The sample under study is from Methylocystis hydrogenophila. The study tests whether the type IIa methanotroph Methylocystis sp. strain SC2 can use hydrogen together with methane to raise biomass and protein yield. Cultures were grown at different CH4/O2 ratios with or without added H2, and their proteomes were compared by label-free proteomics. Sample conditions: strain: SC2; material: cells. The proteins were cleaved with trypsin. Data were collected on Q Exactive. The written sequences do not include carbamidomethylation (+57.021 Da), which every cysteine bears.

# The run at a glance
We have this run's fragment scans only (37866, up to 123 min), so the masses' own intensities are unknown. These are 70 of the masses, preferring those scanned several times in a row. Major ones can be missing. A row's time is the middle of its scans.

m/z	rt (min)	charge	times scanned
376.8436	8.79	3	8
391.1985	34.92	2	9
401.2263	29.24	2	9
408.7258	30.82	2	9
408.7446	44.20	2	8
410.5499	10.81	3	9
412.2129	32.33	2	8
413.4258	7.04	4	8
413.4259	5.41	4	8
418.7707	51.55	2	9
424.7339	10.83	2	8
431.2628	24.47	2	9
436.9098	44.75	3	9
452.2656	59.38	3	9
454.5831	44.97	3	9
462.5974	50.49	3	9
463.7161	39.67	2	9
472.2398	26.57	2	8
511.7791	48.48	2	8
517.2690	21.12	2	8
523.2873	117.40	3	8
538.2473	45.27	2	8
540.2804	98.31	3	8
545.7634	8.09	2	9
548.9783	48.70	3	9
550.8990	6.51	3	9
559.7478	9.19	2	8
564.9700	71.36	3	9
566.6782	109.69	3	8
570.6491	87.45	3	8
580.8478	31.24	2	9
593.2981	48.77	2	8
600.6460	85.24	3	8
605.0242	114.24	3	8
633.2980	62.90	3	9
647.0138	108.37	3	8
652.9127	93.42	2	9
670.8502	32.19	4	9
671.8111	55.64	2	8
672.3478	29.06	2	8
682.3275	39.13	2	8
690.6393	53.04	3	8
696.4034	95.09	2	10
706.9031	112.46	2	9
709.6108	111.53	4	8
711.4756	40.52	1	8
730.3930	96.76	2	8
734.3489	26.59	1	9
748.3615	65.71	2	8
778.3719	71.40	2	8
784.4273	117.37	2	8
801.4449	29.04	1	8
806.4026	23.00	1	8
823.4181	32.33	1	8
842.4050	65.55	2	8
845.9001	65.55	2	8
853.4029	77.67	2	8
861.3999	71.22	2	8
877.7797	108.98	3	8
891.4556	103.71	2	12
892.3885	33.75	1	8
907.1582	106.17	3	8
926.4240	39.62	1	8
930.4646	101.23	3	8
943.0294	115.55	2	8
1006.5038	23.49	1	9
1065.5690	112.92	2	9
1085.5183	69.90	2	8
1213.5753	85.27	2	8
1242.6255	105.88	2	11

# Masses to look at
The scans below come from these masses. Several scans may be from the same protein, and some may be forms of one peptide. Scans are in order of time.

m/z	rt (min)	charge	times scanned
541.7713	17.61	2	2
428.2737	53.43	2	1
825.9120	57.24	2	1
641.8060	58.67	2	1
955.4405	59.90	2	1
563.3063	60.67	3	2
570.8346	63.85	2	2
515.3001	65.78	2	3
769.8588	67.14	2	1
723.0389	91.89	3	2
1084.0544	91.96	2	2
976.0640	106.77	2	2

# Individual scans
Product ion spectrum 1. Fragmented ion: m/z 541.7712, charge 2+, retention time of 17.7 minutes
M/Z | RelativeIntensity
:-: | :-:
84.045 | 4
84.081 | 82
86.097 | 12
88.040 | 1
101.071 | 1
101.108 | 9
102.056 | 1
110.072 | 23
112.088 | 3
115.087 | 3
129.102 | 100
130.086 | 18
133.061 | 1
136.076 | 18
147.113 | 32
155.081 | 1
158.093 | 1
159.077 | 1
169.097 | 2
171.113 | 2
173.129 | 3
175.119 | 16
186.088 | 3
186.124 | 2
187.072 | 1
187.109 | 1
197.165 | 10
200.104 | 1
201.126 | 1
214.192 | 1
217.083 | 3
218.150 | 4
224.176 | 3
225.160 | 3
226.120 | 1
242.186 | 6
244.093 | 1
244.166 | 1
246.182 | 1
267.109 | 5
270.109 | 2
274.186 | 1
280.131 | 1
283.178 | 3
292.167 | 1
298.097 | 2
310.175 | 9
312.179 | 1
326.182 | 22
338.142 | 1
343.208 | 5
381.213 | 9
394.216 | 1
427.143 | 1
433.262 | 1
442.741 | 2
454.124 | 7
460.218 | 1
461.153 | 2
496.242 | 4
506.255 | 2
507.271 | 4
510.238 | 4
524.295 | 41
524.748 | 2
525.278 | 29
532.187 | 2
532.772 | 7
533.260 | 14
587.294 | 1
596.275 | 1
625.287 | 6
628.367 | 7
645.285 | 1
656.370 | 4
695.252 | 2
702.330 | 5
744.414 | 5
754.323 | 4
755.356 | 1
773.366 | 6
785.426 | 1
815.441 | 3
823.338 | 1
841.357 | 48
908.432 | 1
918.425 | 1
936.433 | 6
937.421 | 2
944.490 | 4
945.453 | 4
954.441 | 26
Interpreted peaks:
147.113: y1 +K
310.175: y2 +Y
381.213: y3 +A
496.242: y4 +D
625.287: y5 +E
754.323: y6 +E
841.357: y7 +S
954.441: y8 +L
242.186: b2 +KL
702.330: b6
773.366: b7 +A
936.433: b8 +Y
129.102: y1-H2O
130.086: y1-NH3
292.167: y2-H2O
937.421: y8-NH3
224.176: b2-H2O
225.160: b2-NH3
755.356: b7-H2O
918.425: b8-H2O
101.108: a1
214.192: a2
908.432: a8
533.260: prec-NH3 2+
461.153: SEED internal
84.045: immonium E-H2O
84.081: immonium K-NH3
86.097: immonium L/I
88.040: immonium D
102.056: immonium E
136.076: immonium Y
Possible sequences:
1. KLSEEDAYK | 99%
Source protein: ANTAR domain-containing protein (F7D13_10480, A0ABX6EMT3, Methylocystis rosea)

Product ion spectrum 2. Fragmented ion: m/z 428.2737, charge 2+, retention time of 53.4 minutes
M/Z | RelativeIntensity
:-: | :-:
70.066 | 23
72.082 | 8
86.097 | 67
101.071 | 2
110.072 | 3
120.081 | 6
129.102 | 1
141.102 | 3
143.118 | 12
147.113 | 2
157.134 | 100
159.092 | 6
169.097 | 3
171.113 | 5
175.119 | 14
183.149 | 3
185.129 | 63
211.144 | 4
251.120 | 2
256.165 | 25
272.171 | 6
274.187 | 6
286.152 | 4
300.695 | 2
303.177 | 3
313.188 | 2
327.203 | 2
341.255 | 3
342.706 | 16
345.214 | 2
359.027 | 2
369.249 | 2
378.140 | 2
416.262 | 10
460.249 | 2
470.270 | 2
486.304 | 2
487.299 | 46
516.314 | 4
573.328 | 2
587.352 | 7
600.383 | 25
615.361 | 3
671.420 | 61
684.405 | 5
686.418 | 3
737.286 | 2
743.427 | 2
Interpreted peaks:
175.119: y1 +R
303.177: y2 +Q
416.262: y3 +L
487.299: y4 +A
600.383: y5 +I
300.695: y5 2+
671.420: y6 +A
185.129: b2 +AL
256.165: b3 +A
369.249: b4 +I
286.152: y2-NH3
470.270: y4-NH3
157.134: a2
341.255: a4
313.188: ALQ internal
86.097: immonium L/I
101.071: immonium Q
Possible sequences:
1. ALAIALQR | 85%
2. ALALALQR | 15%
Mass alone cannot separate the I and L versions.
Source protein: 2-oxo acid dehydrogenase subunit E2 (F7D13_00240, A0ABX6EEM0, Methylocystis rosea)

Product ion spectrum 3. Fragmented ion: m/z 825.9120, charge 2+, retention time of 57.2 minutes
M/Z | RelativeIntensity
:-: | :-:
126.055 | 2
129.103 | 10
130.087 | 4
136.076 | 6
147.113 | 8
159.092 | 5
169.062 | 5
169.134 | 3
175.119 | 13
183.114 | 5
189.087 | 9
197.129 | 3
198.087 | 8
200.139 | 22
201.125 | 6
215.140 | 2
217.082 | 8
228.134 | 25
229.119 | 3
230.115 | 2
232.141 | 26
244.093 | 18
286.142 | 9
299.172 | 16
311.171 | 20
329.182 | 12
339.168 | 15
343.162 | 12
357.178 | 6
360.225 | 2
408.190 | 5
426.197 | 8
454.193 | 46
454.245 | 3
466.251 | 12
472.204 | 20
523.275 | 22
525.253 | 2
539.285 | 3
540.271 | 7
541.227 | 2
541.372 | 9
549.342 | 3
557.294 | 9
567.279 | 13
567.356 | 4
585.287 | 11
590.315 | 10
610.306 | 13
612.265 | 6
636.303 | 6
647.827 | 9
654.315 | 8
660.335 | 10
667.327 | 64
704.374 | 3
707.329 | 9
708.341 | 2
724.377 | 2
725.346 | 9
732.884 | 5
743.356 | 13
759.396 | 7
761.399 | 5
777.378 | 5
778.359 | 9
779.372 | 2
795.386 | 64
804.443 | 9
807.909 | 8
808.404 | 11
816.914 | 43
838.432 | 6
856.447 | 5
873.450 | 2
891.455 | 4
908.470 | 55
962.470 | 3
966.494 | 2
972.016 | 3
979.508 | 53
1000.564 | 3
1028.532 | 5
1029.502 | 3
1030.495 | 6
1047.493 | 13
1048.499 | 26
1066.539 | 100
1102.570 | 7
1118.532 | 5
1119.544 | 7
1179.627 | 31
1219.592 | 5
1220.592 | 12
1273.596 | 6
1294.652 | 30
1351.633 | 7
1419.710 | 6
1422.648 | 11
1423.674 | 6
Interpreted peaks:
175.119: y1 +R
232.141: y2 +G
466.251: y4 +PH
523.275: y5 +G
610.306: y6 +S
667.327: y7 +G
795.386: y8 +Q
908.470: y9 +L
979.508: y10 +A
1066.539: y11 +S
1179.627: y12 +L
590.315: y12 2+
1294.652: y13 +D
647.827: y13 2+
704.374: y14 2+ +L
732.884: y15 2+ +G
761.399: y16 2+ +G
244.093: b3 +EGG
357.178: b4 +L
472.204: b5 +D
585.287: b6 +L
743.356: b8 +SA
856.447: b9 +L
777.378: y8-H2O
778.359: y8-NH3
169.062: b2-H2O
339.168: b4-H2O
454.193: b5-H2O
567.279: b6-H2O
654.315: b7-H2O
725.346: b8-H2O
838.432: b9-H2O
966.494: b10-H2O
329.182: a4
557.294: a6
816.914: prec-H2O 2+
183.114: LS-H2O internal
201.125: LS internal
228.134: GGL internal
229.119: LD internal
286.142: GLD internal
299.172: LQG internal
343.162: GGLD internal
Possible sequences:
1. EGGLDLSALQGSGPHGR | 99%
Source protein: 2-oxo acid dehydrogenase subunit E2 (F7D13_00240, A0ABX6EEM0, Methylocystis rosea)

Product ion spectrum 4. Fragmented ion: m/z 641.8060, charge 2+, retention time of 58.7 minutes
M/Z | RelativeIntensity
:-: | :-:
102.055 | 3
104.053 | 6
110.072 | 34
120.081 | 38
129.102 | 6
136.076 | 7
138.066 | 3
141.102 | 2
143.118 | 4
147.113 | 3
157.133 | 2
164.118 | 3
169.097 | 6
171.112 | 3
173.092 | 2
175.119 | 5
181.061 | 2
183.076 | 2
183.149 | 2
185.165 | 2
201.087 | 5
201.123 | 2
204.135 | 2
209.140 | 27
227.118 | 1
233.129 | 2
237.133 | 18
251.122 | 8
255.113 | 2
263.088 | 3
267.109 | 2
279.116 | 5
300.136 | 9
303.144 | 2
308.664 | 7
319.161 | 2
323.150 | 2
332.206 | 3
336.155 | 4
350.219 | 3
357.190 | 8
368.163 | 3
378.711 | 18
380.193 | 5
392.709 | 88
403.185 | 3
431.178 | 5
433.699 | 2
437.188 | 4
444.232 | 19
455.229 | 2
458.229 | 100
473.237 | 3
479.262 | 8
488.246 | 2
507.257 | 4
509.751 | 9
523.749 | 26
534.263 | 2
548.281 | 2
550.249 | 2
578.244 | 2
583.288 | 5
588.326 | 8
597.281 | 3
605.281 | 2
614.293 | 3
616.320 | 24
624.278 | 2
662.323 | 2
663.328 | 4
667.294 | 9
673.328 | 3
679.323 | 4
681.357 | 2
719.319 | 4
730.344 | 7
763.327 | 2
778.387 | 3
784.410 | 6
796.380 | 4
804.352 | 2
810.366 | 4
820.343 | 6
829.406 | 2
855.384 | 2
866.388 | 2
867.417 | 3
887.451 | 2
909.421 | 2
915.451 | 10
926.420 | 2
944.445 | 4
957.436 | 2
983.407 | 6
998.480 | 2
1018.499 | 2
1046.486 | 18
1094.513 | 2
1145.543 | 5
Interpreted peaks:
368.163: y3 +MFA
667.294: y6 +PAM
804.352: y7 +H
1145.543: y10 +VIE
237.133: b2 +HV
350.219: b3 +I
479.262: b4 +E
616.320: b5 +H
308.664: b5 2+
357.190: b6 2+ +P
784.410: b7 +A
392.709: b7 2+
915.451: b8 +M
458.229: b8 2+
1046.486: b9 +M
523.749: b9 2+
597.281: b10 2+ +F
332.206: b3-H2O
209.140: a2
588.326: a5
887.451: a8
1018.499: a9
141.102: PA-CO internal
169.097: PA internal
251.122: MF-CO internal
263.088: MM internal
267.109: EH internal
279.116: MF internal
300.136: PAM internal
380.193: IEH internal
431.178: PAMM internal
578.244: PAMMF internal
102.055: immonium E
104.053: immonium M
110.072: immonium H
120.081: immonium F
Possible sequences:
1. HVIEHPAMMFA | 99%
Source protein: 2-oxo acid dehydrogenase subunit E2 (F7D13_00240, A0ABX6EEM0, Methylocystis rosea)
Likely co-fragmented peptide: HAGGNPANFLDVGGGASPER [z=3] - y1 175.119, b5 437.188, y4 488.246, b7 605.281, y7 673.328, b8 719.319, y8 730.344, b9 866.388, y10 944.445

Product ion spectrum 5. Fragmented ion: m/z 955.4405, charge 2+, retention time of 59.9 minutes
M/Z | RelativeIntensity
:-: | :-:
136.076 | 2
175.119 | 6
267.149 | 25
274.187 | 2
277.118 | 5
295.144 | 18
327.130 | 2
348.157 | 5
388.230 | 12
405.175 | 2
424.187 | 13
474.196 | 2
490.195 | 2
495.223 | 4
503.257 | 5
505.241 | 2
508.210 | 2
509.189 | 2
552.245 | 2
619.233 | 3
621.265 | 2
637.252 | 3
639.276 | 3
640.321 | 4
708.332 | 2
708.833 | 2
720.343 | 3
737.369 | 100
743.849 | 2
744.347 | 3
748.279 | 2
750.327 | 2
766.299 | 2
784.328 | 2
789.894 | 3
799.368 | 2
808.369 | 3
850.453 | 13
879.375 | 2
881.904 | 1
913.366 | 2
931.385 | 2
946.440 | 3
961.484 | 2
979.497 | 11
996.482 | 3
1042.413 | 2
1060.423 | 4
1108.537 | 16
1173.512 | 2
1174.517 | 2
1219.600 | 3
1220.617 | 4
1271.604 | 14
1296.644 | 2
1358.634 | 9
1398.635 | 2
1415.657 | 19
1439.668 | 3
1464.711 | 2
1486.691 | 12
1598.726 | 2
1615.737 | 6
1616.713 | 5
Interpreted peaks:
175.119: y1 +R
274.187: y2 +V
388.230: y3 +N
503.257: y4 +D
640.321: y5 +H
737.369: y6 +P
850.453: y7 +I
979.497: y8 +E
1108.537: y9 +E
1271.604: y10 +Y
1358.634: y11 +S
1415.657: y12 +G
708.332: y12 2+
1486.691: y13 +A
743.849: y13 2+
1615.737: y14 +E
808.369: y14 2+
881.904: y15 2+ +F
295.144: b2 +FF
424.187: b3 +E
495.223: b4 +A
552.245: b5 +G
639.276: b6 +S
931.385: b8 +YE
1060.423: b9 +E
1173.512: b10 +I
720.343: y6-NH3
961.484: y8-H2O
1398.635: y12-NH3
799.368: y14-H2O 2+
621.265: b6-H2O
784.328: b7-H2O
913.366: b8-H2O
1042.413: b9-H2O
267.149: a2
946.440: prec-H2O 2+
277.118: FE internal
348.157: FEA internal
405.175: FEAG internal
509.189: SYEE internal
136.076: immonium Y
708.833: y12 2+ isotope
744.347: y13 2+ isotope
1174.517: b10 isotope
Possible sequences:
1. FFEAGSYEEIPHDNVR | 99%
Source protein: 2-oxo acid dehydrogenase subunit E2 (F7D13_00240, A0ABX6EEM0, Methylocystis rosea)

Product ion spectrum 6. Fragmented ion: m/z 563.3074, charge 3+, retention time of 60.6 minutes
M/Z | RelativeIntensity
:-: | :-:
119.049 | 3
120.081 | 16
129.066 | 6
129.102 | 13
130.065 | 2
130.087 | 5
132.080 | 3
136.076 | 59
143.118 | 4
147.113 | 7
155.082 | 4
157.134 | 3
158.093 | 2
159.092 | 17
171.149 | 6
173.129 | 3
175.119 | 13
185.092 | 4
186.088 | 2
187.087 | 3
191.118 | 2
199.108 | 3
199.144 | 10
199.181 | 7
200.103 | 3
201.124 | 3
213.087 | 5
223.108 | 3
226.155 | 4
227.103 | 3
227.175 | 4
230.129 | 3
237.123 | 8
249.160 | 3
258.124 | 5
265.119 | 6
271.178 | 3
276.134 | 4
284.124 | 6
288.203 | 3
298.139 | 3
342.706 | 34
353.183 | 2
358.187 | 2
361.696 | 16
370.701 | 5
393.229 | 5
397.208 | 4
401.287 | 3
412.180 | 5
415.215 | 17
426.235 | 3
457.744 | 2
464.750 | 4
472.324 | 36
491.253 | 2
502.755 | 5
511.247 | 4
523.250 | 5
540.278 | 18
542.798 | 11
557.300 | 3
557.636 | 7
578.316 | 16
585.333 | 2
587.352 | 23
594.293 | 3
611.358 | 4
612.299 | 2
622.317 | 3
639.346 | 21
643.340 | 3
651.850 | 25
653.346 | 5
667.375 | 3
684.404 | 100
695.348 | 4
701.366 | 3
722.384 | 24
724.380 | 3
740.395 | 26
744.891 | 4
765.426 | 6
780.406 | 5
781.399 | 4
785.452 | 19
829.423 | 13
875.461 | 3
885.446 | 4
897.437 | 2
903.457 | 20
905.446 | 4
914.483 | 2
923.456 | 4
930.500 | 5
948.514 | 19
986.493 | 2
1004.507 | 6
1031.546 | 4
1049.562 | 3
Interpreted peaks:
175.119: y1 +R
288.203: y2 +L
401.287: y3 +L
472.324: y4 +A
587.352: y5 +D
684.404: y6 +P
342.706: y6 2+
785.452: y7 +T
393.229: y7 2+
948.514: y8 +Y
1049.562: y9 +T
780.406: y14 2+
226.155: b2 +KP
426.235: b4 +EA
540.278: b5 +N
639.346: b6 +V
740.395: b7 +T
370.701: b7 2+
903.457: b8 +Y
1004.507: b9 +T
502.755: b9 2+
158.093: y1-NH3
271.178: y2-NH3
667.375: y6-NH3
930.500: y8-H2O
1031.546: y9-H2O
523.250: b5-NH3
622.317: b6-NH3
722.384: b7-H2O
361.696: b7-H2O 2+
885.446: b8-H2O
986.493: b9-H2O
875.461: a8
557.300: prec-H2O 3+
173.129: VT-CO internal
185.092: PD-CO internal
186.088: AN internal
199.108: TP internal
199.181: LL-CO internal
201.124: VT internal
213.087: PD internal
227.103: PE internal
227.175: LL internal
237.123: TY-CO internal
265.119: TY internal
284.124: PDA internal
298.139: PEA internal
397.208: PDAL internal
412.180: PEAN internal
612.299: PEANVT internal
136.076: immonium Y
Possible sequences:
1. KPEANVTYTPDALLR | 99%
Source protein: 2-oxo acid dehydrogenase subunit E2 (F7D13_00240, A0ABX6EEM0, Methylocystis rosea)

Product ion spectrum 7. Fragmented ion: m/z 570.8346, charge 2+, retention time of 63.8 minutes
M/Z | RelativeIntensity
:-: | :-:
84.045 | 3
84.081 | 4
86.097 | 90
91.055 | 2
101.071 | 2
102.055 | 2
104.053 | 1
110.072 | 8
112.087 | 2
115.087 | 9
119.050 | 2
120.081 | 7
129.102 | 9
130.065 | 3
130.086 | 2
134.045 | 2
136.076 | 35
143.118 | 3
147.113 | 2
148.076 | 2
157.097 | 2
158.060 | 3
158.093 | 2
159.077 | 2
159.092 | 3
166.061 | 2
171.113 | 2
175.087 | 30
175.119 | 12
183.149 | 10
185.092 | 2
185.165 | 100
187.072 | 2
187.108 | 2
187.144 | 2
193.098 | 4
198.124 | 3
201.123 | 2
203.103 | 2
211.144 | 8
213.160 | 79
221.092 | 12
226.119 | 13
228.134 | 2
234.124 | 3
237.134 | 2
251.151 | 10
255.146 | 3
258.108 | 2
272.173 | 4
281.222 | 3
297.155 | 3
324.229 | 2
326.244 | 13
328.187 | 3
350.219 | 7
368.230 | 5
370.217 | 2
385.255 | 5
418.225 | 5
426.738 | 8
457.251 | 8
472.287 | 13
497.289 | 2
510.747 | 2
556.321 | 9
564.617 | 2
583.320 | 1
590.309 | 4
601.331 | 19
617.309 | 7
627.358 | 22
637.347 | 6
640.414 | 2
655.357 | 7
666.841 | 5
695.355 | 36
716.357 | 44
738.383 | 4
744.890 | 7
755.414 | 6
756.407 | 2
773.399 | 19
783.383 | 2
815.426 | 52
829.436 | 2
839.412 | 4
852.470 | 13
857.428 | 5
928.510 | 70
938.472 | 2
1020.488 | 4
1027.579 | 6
Interpreted peaks:
175.119: y1 +R
385.255: y3 +PI
472.287: y4 +S
601.331: y5 +E
716.357: y6 +D
815.426: y7 +V
928.510: y8 +I
1027.579: y9 +V
213.160: b2 +IV
326.244: b3 +I
756.407: b7
158.093: y1-NH3
368.230: y3-NH3
583.320: y5-H2O
185.165: a2
157.097: SP-CO internal
183.149: PI-CO internal
185.092: SP internal
211.144: PI internal
328.187: IVD internal
84.045: immonium E-H2O
86.097: immonium L/I
102.055: immonium E
112.087: immonium R-NH3
Possible sequences:
1. IVIVDESPIR | 98%
Source protein: ANTAR domain-containing protein (F7D13_10480, A0ABX6EMT3, Methylocystis rosea)

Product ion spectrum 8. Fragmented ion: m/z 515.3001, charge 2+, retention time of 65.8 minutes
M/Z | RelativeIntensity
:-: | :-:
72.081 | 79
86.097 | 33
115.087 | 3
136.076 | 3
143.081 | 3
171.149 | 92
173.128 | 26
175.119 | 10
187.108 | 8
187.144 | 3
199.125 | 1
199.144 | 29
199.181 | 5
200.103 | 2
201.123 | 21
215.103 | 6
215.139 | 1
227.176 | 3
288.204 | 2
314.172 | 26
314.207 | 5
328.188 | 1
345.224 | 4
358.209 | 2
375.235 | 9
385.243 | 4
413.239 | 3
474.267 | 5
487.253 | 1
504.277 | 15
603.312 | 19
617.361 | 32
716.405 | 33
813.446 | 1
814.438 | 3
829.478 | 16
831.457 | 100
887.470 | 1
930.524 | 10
Interpreted peaks:
175.119: y1 +R
288.204: y2 +L
345.224: y3 +G
474.267: y4 +E
603.312: y5 +E
829.478: y7 +IL
201.123: b2 +SL
314.207: b3 +I
173.128: a2
86.097: immonium L/I
Possible sequences:
1. SLILEEGLR | 99%
Source protein: ANTAR domain-containing protein (F7D13_10480, A0ABX6EMT3, Methylocystis rosea)

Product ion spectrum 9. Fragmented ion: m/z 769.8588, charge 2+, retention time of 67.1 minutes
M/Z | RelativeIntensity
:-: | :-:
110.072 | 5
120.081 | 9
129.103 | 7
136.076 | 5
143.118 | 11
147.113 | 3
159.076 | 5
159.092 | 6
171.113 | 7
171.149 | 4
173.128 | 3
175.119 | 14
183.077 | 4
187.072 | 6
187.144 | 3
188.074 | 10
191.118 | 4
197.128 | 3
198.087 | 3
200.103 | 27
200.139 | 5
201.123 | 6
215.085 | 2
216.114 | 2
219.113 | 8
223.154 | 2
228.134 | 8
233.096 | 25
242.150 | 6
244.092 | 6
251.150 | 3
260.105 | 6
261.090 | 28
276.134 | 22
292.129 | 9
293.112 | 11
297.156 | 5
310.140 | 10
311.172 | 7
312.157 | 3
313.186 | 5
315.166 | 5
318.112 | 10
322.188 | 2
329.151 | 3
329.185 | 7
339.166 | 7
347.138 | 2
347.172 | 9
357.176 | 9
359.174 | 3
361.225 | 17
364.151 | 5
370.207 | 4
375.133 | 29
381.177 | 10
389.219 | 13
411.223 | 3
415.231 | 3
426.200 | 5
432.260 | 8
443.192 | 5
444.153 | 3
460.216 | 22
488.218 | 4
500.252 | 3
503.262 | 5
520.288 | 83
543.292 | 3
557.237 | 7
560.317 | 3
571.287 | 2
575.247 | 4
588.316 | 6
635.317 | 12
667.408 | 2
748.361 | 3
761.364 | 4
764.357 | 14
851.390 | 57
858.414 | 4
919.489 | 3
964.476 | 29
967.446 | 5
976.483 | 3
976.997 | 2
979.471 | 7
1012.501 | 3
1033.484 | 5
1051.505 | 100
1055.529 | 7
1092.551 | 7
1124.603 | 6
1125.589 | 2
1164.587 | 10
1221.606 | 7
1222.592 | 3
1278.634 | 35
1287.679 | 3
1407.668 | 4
Interpreted peaks:
175.119: y1 +R
322.188: y2 +F
520.288: y4 +PT
635.317: y5 +D
764.357: y6 +E
851.390: y7 +S
426.200: y7 2+
964.476: y8 +L
1051.505: y9 +S
1164.587: y10 +I
1221.606: y11 +G
1278.634: y12 +G
1407.668: y13 +E
261.090: b2 +ME
318.112: b3 +G
375.133: b4 +G
488.218: b5 +I
575.247: b6 +S
503.262: y4-NH3
557.237: b6-H2O
233.096: a2
347.138: a4
143.118: GI-CO internal
159.076: EG-CO internal
171.113: GI internal
173.128: IS-CO internal
187.072: EG internal
201.123: IS internal
228.134: GGI internal
244.092: EGG internal
315.166: GGIS internal
357.176: EGGI internal
120.081: immonium F
Possible sequences:
1. MEGGISLSEDPTFR | 99%
Source protein: Quinoprotein dehydrogenase-associated SoxYZ-like carrier (F7D13_10870, A0ABX6EM22, Methylocystis rosea)

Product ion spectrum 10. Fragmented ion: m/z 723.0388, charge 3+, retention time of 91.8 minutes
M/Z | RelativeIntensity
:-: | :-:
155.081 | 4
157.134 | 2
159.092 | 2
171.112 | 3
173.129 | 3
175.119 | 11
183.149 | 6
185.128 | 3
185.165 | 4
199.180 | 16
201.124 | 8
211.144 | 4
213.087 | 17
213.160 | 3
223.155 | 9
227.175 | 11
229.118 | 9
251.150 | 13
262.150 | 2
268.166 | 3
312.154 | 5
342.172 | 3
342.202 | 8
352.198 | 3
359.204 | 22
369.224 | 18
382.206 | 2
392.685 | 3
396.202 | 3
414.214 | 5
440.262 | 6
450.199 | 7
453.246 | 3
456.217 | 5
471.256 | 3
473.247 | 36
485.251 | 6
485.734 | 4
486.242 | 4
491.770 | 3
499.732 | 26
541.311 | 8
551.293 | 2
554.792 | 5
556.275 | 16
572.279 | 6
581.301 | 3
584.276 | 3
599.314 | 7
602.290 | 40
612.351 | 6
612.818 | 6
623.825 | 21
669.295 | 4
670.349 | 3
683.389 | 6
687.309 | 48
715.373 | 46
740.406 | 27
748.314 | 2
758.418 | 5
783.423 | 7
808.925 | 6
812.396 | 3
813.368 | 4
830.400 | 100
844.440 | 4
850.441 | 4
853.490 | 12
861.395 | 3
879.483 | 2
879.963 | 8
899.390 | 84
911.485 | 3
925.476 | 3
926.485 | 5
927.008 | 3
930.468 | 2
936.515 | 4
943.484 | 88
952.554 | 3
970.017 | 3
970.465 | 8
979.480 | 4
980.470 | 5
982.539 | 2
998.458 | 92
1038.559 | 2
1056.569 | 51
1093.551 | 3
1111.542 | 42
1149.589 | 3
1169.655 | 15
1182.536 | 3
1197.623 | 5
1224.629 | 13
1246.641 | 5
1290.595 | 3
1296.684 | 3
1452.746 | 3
Interpreted peaks:
175.119: y1 +R
262.150: y2 +S
359.204: y3 +P
473.247: y4 +N
602.290: y5 +E
715.373: y6 +L
830.400: y7 +D
943.484: y8 +I
1056.569: y9 +L
1169.655: y10 +I
251.150: b2 +HI
414.214: b3 +Y
485.251: b4 +A
572.279: b5 +S
687.309: b6 +D
392.685: b7 2+ +P
899.390: b8 +D
450.199: b8 2+
998.458: b9 +V
499.732: b9 2+
1111.542: b10 +I
556.275: b10 2+
1224.629: b11 +L
612.818: b11 2+
1452.746: b13 +ID
456.217: y4-NH3
584.276: y5-H2O
812.396: y7-H2O
813.368: y7-NH3
925.476: y8-H2O
1038.559: y9-H2O
396.202: b3-H2O
669.295: b6-H2O
223.155: a2
970.465: a9
185.165: VI-CO internal
199.180: IL-CO internal
201.124: ID-CO internal
213.087: DP internal
213.160: VI internal
227.175: IL internal
229.118: ID internal
312.154: PDV internal
342.202: LID internal
Possible sequences:
1. HIYASDPDVILIDLENPSR | 99%
Source protein: ANTAR domain-containing protein (F7D13_10480, A0ABX6EMT3, Methylocystis rosea)

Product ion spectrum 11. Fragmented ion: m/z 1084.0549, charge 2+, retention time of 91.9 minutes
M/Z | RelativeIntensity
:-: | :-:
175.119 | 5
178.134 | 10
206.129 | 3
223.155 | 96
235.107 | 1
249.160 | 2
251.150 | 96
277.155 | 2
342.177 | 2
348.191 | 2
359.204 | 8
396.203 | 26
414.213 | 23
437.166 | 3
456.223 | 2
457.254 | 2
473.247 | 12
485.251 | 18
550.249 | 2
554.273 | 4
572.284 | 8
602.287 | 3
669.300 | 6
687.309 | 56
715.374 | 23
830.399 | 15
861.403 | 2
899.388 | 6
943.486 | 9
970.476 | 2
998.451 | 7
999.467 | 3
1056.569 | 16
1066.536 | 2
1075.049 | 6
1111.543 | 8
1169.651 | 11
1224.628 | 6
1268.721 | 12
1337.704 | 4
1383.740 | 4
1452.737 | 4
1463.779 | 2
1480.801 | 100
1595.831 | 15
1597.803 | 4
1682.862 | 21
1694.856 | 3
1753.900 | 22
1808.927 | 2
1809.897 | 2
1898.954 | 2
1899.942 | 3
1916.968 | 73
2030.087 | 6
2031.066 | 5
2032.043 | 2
Same neutral mass as scan 10, in a different charge state and at about the same time. Recurring here: scan 10's y3, y4, y5, y6, y7, y8, y9 and y10.
Interpreted peaks:
175.119: y1 +R
359.204: y3 +PS
473.247: y4 +N
602.287: y5 +E
715.374: y6 +L
830.399: y7 +D
943.486: y8 +I
1056.569: y9 +L
1169.651: y10 +I
1268.721: y11 +V
1383.740: y12 +D
1480.801: y13 +P
1595.831: y14 +D
1682.862: y15 +S
1753.900: y16 +A
1916.968: y17 +Y
251.150: b2 +HI
414.213: b3 +Y
485.251: b4 +A
572.284: b5 +S
687.309: b6 +D
899.388: b8 +PD
998.451: b9 +V
1111.543: b10 +I
1224.628: b11 +L
1337.704: b12 +I
1452.737: b13 +D
1694.856: b15 +LE
342.177: y3-NH3
456.223: y4-NH3
1463.779: y13-NH3
1898.954: y17-H2O
1899.942: y17-NH3
396.203: b3-H2O
554.273: b5-H2O
669.300: b6-H2O
223.155: a2
457.254: a4
1075.049: prec-H2O 2+
235.107: YA internal
249.160: IY-CO internal
277.155: IY internal
348.191: IYA internal
437.166: YASD internal
Possible sequences:
1. HIYASDPDVILIDLENPSR | 99%
Source protein: ANTAR domain-containing protein (F7D13_10480, A0ABX6EMT3, Methylocystis rosea)

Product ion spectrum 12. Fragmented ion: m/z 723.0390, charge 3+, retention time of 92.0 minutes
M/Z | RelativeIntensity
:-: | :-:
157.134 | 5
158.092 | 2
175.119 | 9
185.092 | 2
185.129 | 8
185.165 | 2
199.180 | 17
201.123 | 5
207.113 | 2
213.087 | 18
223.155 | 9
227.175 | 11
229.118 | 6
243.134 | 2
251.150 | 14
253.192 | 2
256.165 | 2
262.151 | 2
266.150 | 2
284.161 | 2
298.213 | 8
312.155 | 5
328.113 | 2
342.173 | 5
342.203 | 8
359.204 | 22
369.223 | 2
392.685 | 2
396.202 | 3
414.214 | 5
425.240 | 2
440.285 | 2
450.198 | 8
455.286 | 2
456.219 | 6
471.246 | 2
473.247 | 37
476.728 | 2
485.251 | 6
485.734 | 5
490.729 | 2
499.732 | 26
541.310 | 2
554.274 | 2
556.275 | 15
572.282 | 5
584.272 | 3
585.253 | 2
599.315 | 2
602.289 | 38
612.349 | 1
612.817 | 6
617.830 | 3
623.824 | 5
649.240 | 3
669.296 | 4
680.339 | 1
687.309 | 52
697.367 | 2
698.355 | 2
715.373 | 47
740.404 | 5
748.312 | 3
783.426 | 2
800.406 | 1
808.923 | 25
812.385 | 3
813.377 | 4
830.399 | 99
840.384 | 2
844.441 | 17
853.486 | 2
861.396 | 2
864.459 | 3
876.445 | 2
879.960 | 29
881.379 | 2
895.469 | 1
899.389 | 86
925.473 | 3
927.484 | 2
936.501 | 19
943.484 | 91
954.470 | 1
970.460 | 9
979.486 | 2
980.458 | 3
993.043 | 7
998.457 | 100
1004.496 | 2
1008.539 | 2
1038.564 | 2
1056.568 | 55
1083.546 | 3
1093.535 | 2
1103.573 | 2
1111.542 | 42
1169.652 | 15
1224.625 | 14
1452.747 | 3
The same neutral mass as scan 11, at another charge and at about the same time. The peaks in common include scan 11's y3, y4, y5, y6, y7, y8, y9 and y10.
Interpreted peaks:
175.119: y1 +R
262.151: y2 +S
359.204: y3 +P
473.247: y4 +N
602.289: y5 +E
715.373: y6 +L
830.399: y7 +D
943.484: y8 +I
1056.568: y9 +L
1169.652: y10 +I
251.150: b2 +HI
414.214: b3 +Y
485.251: b4 +A
572.282: b5 +S
687.309: b6 +D
392.685: b7 2+ +P
899.389: b8 +D
450.198: b8 2+
998.457: b9 +V
499.732: b9 2+
1111.542: b10 +I
556.275: b10 2+
1224.625: b11 +L
612.817: b11 2+
1452.747: b13 +ID
158.092: y1-NH3
342.173: y3-NH3
456.219: y4-NH3
697.367: y6-H2O
812.385: y7-H2O
813.377: y7-NH3
925.473: y8-H2O
1038.564: y9-H2O
396.202: b3-H2O
554.274: b5-H2O
669.296: b6-H2O
881.379: b8-H2O
490.729: b9-H2O 2+
1093.535: b10-H2O
223.155: a2
970.460: a9
1083.546: a10
185.092: PS internal
199.180: IL-CO internal
201.123: ID-CO internal
213.087: DP internal
227.175: IL internal
229.118: ID internal
243.134: LE internal
312.155: PDV internal
328.113: DPD internal
342.203: LID internal
425.240: PDVI internal
455.286: ILID internal
471.246: IDLE internal
Possible sequences:
1. HIYASDPDVILIDLENPSR | 99%
Source protein: ANTAR domain-containing protein (F7D13_10480, A0ABX6EMT3, Methylocystis rosea)

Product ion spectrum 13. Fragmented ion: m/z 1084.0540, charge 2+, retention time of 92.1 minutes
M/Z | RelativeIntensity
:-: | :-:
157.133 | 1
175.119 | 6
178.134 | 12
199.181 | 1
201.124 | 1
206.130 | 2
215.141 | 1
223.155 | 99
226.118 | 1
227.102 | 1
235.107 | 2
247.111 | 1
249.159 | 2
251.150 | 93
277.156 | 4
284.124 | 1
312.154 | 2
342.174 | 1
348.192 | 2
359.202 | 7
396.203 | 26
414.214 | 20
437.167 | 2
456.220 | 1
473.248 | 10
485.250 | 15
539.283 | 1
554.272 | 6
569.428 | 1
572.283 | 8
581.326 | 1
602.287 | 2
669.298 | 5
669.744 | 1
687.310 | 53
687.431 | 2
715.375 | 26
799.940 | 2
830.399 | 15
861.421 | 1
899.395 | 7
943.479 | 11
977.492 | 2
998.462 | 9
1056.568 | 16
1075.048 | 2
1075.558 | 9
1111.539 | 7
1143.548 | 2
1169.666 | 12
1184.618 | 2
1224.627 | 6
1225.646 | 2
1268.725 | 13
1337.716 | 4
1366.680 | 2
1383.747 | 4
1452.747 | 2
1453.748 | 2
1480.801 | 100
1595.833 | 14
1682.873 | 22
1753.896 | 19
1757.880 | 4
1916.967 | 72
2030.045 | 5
The same neutral mass as scan 10, at another charge and at about the same time. Recurring here: that scan's y3, y4, y5, y6, y7, y8, y9 and y10.
Interpreted peaks:
175.119: y1 +R
359.202: y3 +PS
473.248: y4 +N
602.287: y5 +E
715.375: y6 +L
830.399: y7 +D
943.479: y8 +I
1056.568: y9 +L
1169.666: y10 +I
1268.725: y11 +V
1383.747: y12 +D
1480.801: y13 +P
1595.833: y14 +D
1682.873: y15 +S
1753.896: y16 +A
1916.967: y17 +Y
2030.045: y18 +I
251.150: b2 +HI
414.214: b3 +Y
485.250: b4 +A
572.283: b5 +S
687.310: b6 +D
899.395: b8 +PD
998.462: b9 +V
1111.539: b10 +I
1224.627: b11 +L
1337.716: b12 +I
1452.747: b13 +D
342.174: y3-NH3
456.220: y4-NH3
396.203: b3-H2O
554.272: b5-H2O
669.298: b6-H2O
223.155: a2
1075.048: prec-H2O 2+
235.107: YA internal
249.159: IY-CO internal
277.156: IY internal
312.154: PDV internal
348.192: IYA internal
437.167: YASD internal
1453.748: b13 isotope
Possible sequences:
1. HIYASDPDVILIDLENPSR | 99%
Source protein: ANTAR domain-containing protein (F7D13_10480, A0ABX6EMT3, Methylocystis rosea)

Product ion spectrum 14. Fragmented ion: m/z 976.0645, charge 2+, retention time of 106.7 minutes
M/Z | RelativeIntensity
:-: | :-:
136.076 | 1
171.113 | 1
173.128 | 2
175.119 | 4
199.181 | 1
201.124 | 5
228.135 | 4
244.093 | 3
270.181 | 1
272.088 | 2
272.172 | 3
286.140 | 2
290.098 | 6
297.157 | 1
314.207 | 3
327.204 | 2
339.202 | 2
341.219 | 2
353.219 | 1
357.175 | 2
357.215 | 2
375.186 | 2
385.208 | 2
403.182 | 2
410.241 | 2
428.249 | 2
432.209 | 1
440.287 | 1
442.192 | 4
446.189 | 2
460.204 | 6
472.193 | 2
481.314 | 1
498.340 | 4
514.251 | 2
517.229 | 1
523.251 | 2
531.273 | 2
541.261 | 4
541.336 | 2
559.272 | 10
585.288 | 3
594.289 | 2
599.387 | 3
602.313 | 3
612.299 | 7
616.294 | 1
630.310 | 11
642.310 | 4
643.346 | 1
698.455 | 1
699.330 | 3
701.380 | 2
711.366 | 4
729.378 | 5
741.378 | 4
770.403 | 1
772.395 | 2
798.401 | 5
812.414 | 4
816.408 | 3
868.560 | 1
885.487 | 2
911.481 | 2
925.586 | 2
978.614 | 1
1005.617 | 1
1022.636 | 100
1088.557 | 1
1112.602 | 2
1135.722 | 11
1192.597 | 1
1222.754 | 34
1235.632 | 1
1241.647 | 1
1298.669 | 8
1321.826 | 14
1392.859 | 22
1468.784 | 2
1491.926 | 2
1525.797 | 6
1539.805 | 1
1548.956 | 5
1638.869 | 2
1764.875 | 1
Interpreted peaks:
175.119: y1 +R
498.340: y4 +PII
599.387: y5 +T
698.455: y6 +V
868.560: y8 +GL
925.586: y9 +G
1022.636: y10 +P
1135.722: y11 +I
1222.754: y12 +S
1321.826: y13 +V
1392.859: y14 +A
1491.926: y15 +V
1548.956: y16 +G
290.098: b3 +SSD
403.182: b4 +I
460.204: b5 +G
559.272: b6 +V
630.310: b7 +A
729.378: b8 +V
816.408: b9 +S
481.314: y4-NH3
1005.617: y10-NH3
272.088: b3-H2O
442.192: b5-H2O
541.261: b6-H2O
612.299: b7-H2O
711.366: b8-H2O
798.401: b9-H2O
911.481: b10-H2O
375.186: a4
432.209: a5
602.313: a7
701.380: a8
171.113: IG internal
228.135: GVA internal
270.181: IGV internal
286.140: DIG internal
327.204: GVAV internal
341.219: IGVA internal
357.215: VAVS internal
385.208: DIGV internal
Possible sequences:
1. SSDIGVAVSIPGGLVTPIIR | 99%
Source protein: 2-oxo acid dehydrogenase subunit E2 (F7D13_00240, A0ABX6EEM0, Methylocystis rosea)
Likely co-fragmented peptide: SLILGGIGENLIENSGLPR [z=2] - b2 201.124, y2 272.172, b3 314.207, b6 541.336, y7 772.395, y10 1112.602, y11 1241.647, y12 1298.669, y14 1468.784, y15 1525.797

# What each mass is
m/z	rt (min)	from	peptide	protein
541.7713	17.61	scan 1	KLSEEDAYK	ANTAR domain-containing protein (A0ABX6EMT3)
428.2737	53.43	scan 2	ALAIALQR	2-oxo acid dehydrogenase subunit E2 (A0ABX6EEM0)
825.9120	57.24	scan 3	EGGLDLSALQGSGPHGR	2-oxo acid dehydrogenase subunit E2 (A0ABX6EEM0)
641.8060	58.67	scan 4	HVIEHPAMMFA	2-oxo acid dehydrogenase subunit E2 (A0ABX6EEM0)
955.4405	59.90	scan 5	FFEAGSYEEIPHDNVR	2-oxo acid dehydrogenase subunit E2 (A0ABX6EEM0)
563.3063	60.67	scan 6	KPEANVTYTPDALLR	2-oxo acid dehydrogenase subunit E2 (A0ABX6EEM0)
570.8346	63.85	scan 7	IVIVDESPIR	ANTAR domain-containing protein (A0ABX6EMT3)
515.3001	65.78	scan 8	SLILEEGLR	ANTAR domain-containing protein (A0ABX6EMT3)
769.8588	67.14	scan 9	MEGGISLSEDPTFR	Quinoprotein dehydrogenase-associated SoxYZ-like carrier (A0ABX6EM22)
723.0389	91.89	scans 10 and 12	HIYASDPDVILIDLENPSR	ANTAR domain-containing protein (A0ABX6EMT3)
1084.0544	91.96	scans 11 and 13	HIYASDPDVILIDLENPSR	ANTAR domain-containing protein (A0ABX6EMT3)
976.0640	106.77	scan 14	SSDIGVAVSIPGGLVTPIIR	2-oxo acid dehydrogenase subunit E2 (A0ABX6EEM0)

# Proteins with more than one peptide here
- Scans 1, 7, 8, 10, 11, 12 and 13: 4 peptides of ANTAR domain-containing protein (F7D13_10480, A0ABX6EMT3, Methylocystis rosea). These scans cover residues 16-34, 53-71 and 167-175 of its 203 residues.
- Scans 2, 3, 4, 5, 6 and 14: 6 peptides of 2-oxo acid dehydrogenase subunit E2 (F7D13_00240, A0ABX6EEM0, Methylocystis rosea). These scans cover residues 25-41, 74-89, 149-171, 174-193 and 301-311 of its 311 residues.